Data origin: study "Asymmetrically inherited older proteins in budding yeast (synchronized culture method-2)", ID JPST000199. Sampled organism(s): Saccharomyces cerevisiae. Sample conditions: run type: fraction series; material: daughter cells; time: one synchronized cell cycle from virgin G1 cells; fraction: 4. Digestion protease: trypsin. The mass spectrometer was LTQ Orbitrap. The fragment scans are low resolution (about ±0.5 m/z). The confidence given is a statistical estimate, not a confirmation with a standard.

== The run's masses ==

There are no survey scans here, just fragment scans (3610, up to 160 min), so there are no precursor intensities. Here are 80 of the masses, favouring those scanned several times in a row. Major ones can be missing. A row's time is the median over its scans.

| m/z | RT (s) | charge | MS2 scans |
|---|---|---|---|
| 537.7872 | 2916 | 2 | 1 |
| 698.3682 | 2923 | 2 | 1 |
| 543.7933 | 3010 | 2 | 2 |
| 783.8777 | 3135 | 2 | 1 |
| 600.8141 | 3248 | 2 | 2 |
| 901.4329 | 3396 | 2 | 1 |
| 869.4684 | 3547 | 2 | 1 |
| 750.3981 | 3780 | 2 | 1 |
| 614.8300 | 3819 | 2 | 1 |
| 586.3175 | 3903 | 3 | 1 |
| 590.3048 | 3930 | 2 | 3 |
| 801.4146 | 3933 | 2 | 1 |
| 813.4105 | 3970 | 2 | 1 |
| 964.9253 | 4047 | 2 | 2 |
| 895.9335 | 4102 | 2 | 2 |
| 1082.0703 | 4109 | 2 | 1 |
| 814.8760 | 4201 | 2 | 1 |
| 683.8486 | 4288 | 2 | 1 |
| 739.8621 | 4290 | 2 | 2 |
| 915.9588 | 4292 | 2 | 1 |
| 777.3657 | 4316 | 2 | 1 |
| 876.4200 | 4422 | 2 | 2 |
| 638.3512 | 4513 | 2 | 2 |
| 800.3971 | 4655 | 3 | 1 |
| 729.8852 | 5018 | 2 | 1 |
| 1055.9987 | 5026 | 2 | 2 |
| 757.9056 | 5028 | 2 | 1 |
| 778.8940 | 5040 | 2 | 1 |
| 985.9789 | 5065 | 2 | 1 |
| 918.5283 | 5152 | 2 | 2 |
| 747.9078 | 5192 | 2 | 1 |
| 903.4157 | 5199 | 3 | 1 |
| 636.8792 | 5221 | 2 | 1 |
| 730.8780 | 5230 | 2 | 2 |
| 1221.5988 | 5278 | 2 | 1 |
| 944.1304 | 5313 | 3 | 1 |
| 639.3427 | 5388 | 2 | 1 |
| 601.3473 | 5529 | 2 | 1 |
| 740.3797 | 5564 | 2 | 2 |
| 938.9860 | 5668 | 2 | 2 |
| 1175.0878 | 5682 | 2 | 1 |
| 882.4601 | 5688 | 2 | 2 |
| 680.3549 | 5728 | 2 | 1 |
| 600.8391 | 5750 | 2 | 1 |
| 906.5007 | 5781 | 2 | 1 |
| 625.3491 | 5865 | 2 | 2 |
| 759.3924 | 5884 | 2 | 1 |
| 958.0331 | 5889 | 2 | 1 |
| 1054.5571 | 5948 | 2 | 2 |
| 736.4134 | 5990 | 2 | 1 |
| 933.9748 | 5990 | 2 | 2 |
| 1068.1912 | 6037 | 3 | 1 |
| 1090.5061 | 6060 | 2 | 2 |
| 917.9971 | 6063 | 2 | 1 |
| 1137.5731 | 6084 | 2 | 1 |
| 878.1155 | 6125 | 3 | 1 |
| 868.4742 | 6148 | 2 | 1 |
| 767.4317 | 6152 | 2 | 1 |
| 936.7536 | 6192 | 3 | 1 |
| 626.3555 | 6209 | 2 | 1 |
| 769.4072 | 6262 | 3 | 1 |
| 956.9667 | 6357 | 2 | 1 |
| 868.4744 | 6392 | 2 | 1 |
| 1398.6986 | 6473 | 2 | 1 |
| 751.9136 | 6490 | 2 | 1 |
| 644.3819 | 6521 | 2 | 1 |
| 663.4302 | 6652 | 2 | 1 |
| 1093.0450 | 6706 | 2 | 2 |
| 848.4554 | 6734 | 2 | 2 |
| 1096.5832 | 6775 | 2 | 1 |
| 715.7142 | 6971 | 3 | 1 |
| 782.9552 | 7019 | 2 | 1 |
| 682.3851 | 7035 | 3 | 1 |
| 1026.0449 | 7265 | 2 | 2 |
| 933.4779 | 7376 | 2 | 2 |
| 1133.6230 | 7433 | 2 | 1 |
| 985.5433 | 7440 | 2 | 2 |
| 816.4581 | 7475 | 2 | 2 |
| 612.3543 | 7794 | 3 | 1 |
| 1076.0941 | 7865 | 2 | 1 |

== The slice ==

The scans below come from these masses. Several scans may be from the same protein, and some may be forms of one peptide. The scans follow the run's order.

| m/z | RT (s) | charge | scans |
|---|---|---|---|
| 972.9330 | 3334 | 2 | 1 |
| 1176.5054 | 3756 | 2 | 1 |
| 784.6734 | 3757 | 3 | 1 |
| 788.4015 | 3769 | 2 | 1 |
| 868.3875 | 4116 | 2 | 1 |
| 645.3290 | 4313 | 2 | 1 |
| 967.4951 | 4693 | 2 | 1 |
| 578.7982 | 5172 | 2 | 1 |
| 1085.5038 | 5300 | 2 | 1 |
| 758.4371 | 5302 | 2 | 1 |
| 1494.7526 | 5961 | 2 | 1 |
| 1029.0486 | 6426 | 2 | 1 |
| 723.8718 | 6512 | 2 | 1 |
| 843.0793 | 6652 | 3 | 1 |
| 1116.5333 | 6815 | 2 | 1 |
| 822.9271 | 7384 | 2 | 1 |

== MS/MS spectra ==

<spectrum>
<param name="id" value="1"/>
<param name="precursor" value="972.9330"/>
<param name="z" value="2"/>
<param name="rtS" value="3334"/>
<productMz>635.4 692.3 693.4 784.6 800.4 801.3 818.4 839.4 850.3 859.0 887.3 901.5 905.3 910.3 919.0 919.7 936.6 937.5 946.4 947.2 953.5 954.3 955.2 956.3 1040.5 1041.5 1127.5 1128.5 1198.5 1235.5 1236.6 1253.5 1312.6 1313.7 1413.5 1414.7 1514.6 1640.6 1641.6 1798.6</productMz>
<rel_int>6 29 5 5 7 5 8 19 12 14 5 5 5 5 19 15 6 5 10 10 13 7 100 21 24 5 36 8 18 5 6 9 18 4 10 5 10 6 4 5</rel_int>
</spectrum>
What it could be: {"VEMATTNASSNFGSNESAK": 0.99}
From: Probable GTPase-activating protein GYL1 (GYL1, Q04322)
Identified fragments:
635.4  y6
692.3  y7
693.4  y7 iso1
800.4  b8-H2O
818.4  b8
839.4  y8
859.0  y17²⁺
887.3  b9-H2O
905.3  b9
953.5  y9
954.3  y9 iso1
1040.5  y10
1041.5  y10 iso1
1127.5  y11
1128.5  y11 iso1
1198.5  y12
1235.5  b12-H2O
1236.6  b12-NH3
1253.5  b12
1312.6  y13
1313.7  y13 iso1
1413.5  y14
1514.6  y15
1640.6  b16
1641.6  b16 iso1

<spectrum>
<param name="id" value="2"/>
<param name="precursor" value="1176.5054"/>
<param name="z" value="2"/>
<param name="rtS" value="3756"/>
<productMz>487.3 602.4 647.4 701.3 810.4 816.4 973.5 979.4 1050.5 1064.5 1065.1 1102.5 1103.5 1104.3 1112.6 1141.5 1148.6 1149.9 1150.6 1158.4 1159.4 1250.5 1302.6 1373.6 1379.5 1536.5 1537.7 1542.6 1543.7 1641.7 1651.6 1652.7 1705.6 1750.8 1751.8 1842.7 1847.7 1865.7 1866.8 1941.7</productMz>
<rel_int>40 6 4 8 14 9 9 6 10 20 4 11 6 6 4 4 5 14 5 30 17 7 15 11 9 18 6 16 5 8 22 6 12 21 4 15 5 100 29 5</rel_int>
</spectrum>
What it could be: {"SHGEVHYYEAEAYDVDPENK": 0.99}
From: External NADH-ubiquinone oxidoreductase 1, mitochondrial (NDE1, P40215)
Identified fragments:
487.3  y4
602.4  y5
647.4  b6
701.3  y6
810.4  b7
816.4  y7
973.5  b8
979.4  y8
1050.5  y9
1064.5  y18²⁺
1102.5  b9
1103.5  b9 iso1
1250.5  y11
1302.6  b11
1373.6  b12
1379.5  y12
1536.5  b13
1537.7  b13 iso1
1542.6  y13
1543.7  y13 iso1
1651.6  b14
1652.7  b14 iso1
1705.6  y14
1750.8  b15
1751.8  b15 iso1
1842.7  y15
1847.7  b16-H2O
1865.7  b16
1866.8  b16 iso1
1941.7  y16

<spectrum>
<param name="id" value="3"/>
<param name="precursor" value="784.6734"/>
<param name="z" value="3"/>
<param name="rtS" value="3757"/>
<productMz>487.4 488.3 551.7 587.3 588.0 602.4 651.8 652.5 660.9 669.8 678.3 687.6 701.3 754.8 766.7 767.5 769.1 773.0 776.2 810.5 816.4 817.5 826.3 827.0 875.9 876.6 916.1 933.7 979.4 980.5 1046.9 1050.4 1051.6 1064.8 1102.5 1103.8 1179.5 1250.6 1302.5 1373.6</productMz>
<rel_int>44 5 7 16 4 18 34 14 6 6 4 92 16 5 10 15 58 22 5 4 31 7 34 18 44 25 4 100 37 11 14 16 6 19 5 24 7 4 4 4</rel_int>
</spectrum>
The same neutral mass as scan 2, in a different charge state and at about the same time. The peaks in common include that scan's y4, y5, y6, y7, y8, y9, y11 and y18²⁺.
What it could be: {"SHGEVHYYEAEAYDVDPENK": 0.99}
From: External NADH-ubiquinone oxidoreductase 1, mitochondrial (NDE1, P40215)
Identified fragments:
487.4  y4
488.3  y4 iso1
551.7  b9²⁺
587.3  b10²⁺
602.4  y5
651.8  b11²⁺
678.3  b12-H2O²⁺
687.6  b12²⁺
701.3  y6
769.1  b13²⁺
810.5  b7
816.4  y7
817.5  y7 iso1
826.3  b14²⁺
875.9  b15²⁺
933.7  b16²⁺
979.4  y8
980.5  y8 iso1
1046.9  b18²⁺
1050.4  y9
1051.6  y9 iso1
1064.8  y18²⁺
1102.5  b9
1103.8  b19²⁺
1179.5  y10
1250.6  y11
1302.5  b11
1373.6  b12

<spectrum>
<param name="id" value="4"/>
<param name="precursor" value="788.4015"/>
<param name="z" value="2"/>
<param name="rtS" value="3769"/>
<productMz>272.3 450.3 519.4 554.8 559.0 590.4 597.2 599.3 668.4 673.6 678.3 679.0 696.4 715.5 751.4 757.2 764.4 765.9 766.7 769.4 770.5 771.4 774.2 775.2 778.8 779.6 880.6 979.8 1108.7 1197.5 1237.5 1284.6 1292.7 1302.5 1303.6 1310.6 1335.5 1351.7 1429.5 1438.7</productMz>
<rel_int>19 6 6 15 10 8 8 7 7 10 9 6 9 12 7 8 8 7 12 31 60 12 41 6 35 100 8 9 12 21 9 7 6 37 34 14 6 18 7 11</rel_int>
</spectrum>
What it could be: {"HSNEEVEETAAILK[Label:13C(6)]": 0.99}
From: Origin recognition complex subunit 4 (ORC4, P54791)
Identified fragments:
554.8  y10²⁺ or b10-H2O²⁺
590.4  b11-H2O²⁺
597.2  b5
599.3  b11²⁺
668.4  a6
678.3  b6-H2O
696.4  b6
751.4  y7
779.6  p-H2O²⁺
880.6  y8
979.8  y9
1108.7  y10
1197.5  b11
1237.5  y11
1292.7  b12-H2O
1310.6  b12
1351.7  y12
1438.7  y13

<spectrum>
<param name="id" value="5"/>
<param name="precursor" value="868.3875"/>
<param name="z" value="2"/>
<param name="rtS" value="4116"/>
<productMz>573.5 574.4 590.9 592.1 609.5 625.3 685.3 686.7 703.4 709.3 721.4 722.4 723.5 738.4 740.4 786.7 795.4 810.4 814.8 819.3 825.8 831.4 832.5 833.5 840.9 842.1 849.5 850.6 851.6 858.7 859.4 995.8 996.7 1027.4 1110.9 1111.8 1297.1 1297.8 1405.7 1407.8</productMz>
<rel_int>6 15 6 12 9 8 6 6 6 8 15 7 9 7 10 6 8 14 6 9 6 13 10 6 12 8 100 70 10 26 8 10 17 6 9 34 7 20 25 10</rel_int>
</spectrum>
What it could be: {"MGSYWDEGSNNGATLK[Label:13C(6)]": 0.90}
From: Uncharacterized protein YPL245W (YPL245W, Q12179)
Identified fragments:
609.5  y6
625.3  b5
723.5  y7
740.4  b6
810.4  y8
859.4  p-H2O²⁺
996.7  y10
1111.8  y11
1297.8  y12

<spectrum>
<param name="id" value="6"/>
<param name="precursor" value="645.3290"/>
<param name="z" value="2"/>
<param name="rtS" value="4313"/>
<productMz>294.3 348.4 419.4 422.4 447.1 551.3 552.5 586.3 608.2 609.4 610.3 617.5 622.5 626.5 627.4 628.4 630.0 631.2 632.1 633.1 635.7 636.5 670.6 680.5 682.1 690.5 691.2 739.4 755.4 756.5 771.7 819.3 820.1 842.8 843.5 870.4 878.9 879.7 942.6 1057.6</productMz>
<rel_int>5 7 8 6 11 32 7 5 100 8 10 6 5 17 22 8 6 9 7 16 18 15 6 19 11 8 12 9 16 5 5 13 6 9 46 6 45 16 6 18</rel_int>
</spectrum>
What it could be: {"MTDVYEGSLIR[Label:13C(6)]": 0.99}
From: ATP-dependent RNA helicase DOB1 (MTR4, P47047)
Identified fragments:
294.3  y2
422.4  y7²⁺
447.1  b4
551.3  y5
552.5  y5 iso1
610.3  b5
636.5  p-H2O²⁺
680.5  y6
739.4  b6
843.5  y7
942.6  y8
1057.6  y9

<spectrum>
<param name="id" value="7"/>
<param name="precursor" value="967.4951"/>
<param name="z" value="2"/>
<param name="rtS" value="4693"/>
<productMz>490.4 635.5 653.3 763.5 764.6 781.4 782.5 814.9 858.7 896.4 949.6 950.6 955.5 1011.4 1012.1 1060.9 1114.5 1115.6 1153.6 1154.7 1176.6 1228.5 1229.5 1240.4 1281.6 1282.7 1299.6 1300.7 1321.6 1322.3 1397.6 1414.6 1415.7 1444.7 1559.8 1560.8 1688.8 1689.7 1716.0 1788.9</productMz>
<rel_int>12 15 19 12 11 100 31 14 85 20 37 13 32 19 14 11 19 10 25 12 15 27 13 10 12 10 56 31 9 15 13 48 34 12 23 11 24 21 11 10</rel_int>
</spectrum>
What it could be: {"FVNEC[Carbamidomethyl]NGQISVALQNLK": 0.90}
From: Protein LUC7 (LUC7, Q07508)
Identified fragments:
490.4  b4
949.6  b8
950.6  b8 iso1
1153.6  y11-NH3
1154.7  y11-NH3 iso1
1414.6  b13-H2O
1415.7  b13-H2O iso1
1444.7  y13

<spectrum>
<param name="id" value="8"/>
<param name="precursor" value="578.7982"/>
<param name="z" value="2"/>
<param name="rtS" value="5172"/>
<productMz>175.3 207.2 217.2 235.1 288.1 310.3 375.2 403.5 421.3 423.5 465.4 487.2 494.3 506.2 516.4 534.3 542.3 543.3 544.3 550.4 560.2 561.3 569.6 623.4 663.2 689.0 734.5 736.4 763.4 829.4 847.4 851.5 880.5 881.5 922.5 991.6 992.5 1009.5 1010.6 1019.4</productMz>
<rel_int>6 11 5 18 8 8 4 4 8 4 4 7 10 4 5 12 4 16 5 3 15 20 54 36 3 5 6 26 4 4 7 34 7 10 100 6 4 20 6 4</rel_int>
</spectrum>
What it could be: {"FSADIEALYK": 0.99}
From: Transaldolase NQM1 (NQM1, P53228)
Identified fragments:
207.2  a2
217.2  b2-H2O
235.1  b2
288.1  b3-H2O
310.3  y2
421.3  b4
423.5  y3
494.3  y4
516.4  b5-H2O
534.3  b5
569.6  p-H2O²⁺
623.4  y5
663.2  b6
736.4  y6
829.4  b8-H2O
847.4  b8
851.5  y7
922.5  y8
991.6  y9-H2O
1009.5  y9
1010.6  b9

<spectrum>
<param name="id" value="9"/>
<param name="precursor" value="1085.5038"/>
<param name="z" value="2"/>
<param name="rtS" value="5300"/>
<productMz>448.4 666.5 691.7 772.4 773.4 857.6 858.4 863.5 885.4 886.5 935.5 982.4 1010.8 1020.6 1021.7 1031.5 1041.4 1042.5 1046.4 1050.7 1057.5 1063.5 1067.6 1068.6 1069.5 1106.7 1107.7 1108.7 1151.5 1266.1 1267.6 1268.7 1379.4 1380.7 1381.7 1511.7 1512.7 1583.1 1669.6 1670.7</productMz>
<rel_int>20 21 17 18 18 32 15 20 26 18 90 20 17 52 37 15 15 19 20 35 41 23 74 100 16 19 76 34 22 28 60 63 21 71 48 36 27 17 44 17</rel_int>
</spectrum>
What it could be: {"AGSEGVSAMIC[Carbamidomethyl]SPQESMGPLR[Label:13C(6)]": 0.99}
From: ATP-dependent RNA helicase MAK5 (MAK5, P38112)
Identified fragments:
448.4  y4
666.5  y6
772.4  b9-H2O
885.4  b10-H2O or y16²⁺
1020.6  y9
1021.7  y9 iso1
1063.5  b11
1107.7  y10
1108.7  y10 iso1
1267.6  y11
1380.7  y12
1381.7  y12 iso1
1511.7  y13
1512.7  y13 iso1
1669.6  y15
1670.7  y15 iso1

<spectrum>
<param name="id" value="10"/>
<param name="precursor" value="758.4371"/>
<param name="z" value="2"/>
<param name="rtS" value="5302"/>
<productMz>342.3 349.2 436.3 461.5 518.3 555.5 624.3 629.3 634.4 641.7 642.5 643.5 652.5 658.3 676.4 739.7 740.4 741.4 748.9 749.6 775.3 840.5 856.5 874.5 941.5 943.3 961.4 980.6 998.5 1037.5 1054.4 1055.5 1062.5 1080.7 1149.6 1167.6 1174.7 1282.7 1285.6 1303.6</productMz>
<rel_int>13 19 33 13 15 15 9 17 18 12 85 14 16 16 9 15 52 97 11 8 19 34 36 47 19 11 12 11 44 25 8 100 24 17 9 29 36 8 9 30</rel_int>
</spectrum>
What it could be: {"VIELGGIVVSLSDSK": 0.90}
From: NADP-specific glutamate dehydrogenase 2 (GDH3, P39708)
Identified fragments:
342.3  b3
349.2  y3
436.3  y4
652.5  y13²⁺
749.6  p-H2O²⁺
1080.7  b11
1174.7  y12
1282.7  b13
1303.6  y13

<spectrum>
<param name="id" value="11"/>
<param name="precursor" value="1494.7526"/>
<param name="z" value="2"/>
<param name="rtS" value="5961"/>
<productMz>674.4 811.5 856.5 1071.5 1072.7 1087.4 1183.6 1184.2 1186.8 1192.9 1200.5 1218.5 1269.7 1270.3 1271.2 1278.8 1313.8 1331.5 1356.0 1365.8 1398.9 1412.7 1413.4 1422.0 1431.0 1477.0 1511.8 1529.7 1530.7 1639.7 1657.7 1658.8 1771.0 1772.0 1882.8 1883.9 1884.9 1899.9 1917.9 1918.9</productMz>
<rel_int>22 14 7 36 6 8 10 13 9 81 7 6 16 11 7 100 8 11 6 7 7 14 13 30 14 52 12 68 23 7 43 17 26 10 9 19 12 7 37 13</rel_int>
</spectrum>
What it could be: {"FVADGDIGSGSVIIKPFVDMEHPETSIK": 0.90}
From: Proliferating cell nuclear antigen (POL30, P15873)
Identified fragments:
674.4  y6
811.5  y7
1071.5  y9
1072.7  y9 iso1
1087.4  b12-H2O
1192.9  y22²⁺
1200.5  b13-H2O
1218.5  b13
1269.7  y24-H2O²⁺
1278.8  y24²⁺
1313.8  b14-H2O
1331.5  b14
1422.0  b27²⁺
1511.8  y13-H2O
1529.7  y13
1530.7  y13 iso1
1639.7  y14-H2O
1657.7  y14
1658.8  y14 iso1
1771.0  y15
1772.0  y15 iso1
1883.9  y16
1884.9  y16 iso1
1899.9  b19-H2O
1917.9  b19
1918.9  b19 iso1

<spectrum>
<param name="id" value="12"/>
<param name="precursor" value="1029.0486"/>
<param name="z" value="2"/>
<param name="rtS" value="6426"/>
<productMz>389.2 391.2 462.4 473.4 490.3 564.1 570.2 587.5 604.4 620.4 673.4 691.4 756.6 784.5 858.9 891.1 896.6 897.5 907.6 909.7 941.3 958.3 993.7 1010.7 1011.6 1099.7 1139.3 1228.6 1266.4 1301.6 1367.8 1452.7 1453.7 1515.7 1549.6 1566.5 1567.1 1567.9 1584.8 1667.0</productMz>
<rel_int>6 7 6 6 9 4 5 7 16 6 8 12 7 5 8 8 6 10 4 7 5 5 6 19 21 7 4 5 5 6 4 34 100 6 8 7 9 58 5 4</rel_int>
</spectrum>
What it could be: {"YINVNPQEETITFLIEK[Label:13C(6)]": 0.99}
From: Proteasome component ECM29 (ECM29, P38737)
Identified fragments:
391.2  b3
462.4  a4
473.4  b4-NH3
490.3  b4
587.5  b5-NH3
604.4  b5
673.4  a6
756.6  y6
784.5  y13²⁺
891.1  y15²⁺
941.3  b8-NH3
958.3  b8
1099.7  y9
1228.6  y10
1301.6  b11
1453.7  y12
1549.6  b13
1567.9  y13
1667.0  y14

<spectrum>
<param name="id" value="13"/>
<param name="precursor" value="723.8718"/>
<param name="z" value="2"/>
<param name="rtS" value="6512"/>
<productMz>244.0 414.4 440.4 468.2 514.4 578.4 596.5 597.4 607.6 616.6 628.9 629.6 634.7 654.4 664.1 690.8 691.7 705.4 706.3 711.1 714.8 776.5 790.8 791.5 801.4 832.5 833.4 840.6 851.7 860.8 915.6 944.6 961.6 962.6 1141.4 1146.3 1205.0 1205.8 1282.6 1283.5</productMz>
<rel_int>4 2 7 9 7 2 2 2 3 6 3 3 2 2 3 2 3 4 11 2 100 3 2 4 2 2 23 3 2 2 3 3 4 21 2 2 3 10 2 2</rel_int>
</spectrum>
What it could be: {"QIGWEGFDTFLK[Label:13C(6)]": 0.99}
From: General negative regulator of transcription subunit 1 (CDC39, P25655)
Identified fragments:
468.2  b4-NH3
514.4  y4
596.5  b5-H2O
629.6  y5
654.4  b6-NH3
714.8  p-H2O²⁺
776.5  y6
833.4  y7
915.6  b8-H2O
944.6  y8-H2O
962.6  y8
1205.8  y10

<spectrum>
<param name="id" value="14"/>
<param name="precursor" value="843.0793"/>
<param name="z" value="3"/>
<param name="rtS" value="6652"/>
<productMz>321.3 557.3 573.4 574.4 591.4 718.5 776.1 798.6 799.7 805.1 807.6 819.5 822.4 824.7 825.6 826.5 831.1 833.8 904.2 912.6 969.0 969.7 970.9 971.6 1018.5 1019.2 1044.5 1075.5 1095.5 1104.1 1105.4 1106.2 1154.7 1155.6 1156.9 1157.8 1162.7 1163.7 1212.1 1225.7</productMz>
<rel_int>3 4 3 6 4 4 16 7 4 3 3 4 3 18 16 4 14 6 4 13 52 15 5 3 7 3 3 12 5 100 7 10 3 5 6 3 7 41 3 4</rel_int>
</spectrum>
What it could be: no peptide assigned

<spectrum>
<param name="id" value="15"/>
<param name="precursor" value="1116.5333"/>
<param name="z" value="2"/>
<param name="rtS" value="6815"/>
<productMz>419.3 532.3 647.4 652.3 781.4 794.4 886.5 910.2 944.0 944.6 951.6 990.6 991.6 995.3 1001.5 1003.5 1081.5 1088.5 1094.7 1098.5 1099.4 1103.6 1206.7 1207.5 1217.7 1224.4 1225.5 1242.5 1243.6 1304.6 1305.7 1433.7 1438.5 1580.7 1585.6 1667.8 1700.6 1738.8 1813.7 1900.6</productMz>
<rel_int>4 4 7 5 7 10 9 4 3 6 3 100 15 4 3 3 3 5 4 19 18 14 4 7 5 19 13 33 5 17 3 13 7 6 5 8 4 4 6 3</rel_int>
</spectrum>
What it could be: {"GWSYASFESNIPVFDISQGK": 0.99}
From: S-adenosylmethionine decarboxylase proenzyme (SPE2, P21182)
Identified fragments:
419.3  y4
532.3  y5
647.4  y6
652.3  b6
781.4  b7-H2O
794.4  y7
910.2  b8-H2O
951.6  y17²⁺
990.6  y9
991.6  y9 iso1
1103.6  y10
1217.7  y11
1224.4  b11-H2O
1242.5  b11
1243.6  b11 iso1
1304.6  y12
1305.7  y12 iso1
1433.7  y13
1438.5  b13
1580.7  y14
1585.6  b14
1667.8  y15
1700.6  b15
1738.8  y16
1813.7  b16

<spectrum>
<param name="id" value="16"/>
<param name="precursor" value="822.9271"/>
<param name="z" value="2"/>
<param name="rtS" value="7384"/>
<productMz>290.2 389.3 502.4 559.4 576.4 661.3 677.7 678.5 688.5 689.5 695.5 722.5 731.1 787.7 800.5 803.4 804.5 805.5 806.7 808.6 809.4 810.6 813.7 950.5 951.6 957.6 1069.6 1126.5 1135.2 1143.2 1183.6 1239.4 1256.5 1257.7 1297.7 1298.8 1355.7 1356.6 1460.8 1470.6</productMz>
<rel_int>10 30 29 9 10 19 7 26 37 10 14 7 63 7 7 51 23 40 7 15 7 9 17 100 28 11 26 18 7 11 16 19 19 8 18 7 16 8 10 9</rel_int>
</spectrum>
What it could be: {"AIYNNLFDWIVDR[Label:13C(6)]": 0.99}
From: Myosin-3 (MYO3, P36006)
Identified fragments:
559.4  b5-NH3
576.4  b5
731.1  y11²⁺
787.7  y12²⁺
808.6  a7
1069.6  y8
1183.6  y9
1297.7  y10
1298.8  y10 iso1
1460.8  y11

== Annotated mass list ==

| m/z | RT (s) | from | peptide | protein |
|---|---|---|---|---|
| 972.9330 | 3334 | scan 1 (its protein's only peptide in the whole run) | VEMATTNASSNFGSNESAK | GYL1 (rests on one peptide) |
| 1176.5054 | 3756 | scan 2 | SHGEVHYYEAEAYDVDPENK | NDE1 |
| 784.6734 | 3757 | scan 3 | SHGEVHYYEAEAYDVDPENK | NDE1 |
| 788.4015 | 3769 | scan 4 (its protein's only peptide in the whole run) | HSNEEVEETAAILK[Label:13C(6)] | ORC4 (rests on one peptide) |
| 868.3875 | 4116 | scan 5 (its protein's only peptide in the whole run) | MGSYWDEGSNNGATLK[Label:13C(6)] | YPL245W (rests on one peptide) |
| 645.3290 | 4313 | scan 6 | MTDVYEGSLIR[Label:13C(6)] | MTR4 |
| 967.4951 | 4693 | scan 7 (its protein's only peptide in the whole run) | FVNEC[Carbamidomethyl]NGQISVALQNLK | LUC7 (rests on one peptide) |
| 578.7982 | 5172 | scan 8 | FSADIEALYK | NQM1 |
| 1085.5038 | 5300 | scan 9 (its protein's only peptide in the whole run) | AGSEGVSAMIC[Carbamidomethyl]SPQESMGPLR[Label:13C(6)] | MAK5 (rests on one peptide) |
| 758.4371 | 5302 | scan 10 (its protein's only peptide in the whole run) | VIELGGIVVSLSDSK | GDH3 (rests on one peptide) |
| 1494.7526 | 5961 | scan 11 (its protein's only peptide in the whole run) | FVADGDIGSGSVIIKPFVDMEHPETSIK | POL30 (rests on one peptide) |
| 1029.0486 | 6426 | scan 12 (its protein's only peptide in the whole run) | YINVNPQEETITFLIEK[Label:13C(6)] | ECM29 (rests on one peptide) |
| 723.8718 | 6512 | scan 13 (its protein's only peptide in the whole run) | QIGWEGFDTFLK[Label:13C(6)] | CDC39 (rests on one peptide) |
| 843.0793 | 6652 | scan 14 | unknown | - |
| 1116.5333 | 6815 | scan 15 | GWSYASFESNIPVFDISQGK | SPE2 |
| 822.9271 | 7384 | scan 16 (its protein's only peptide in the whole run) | AIYNNLFDWIVDR[Label:13C(6)] | MYO3 (rests on one peptide) |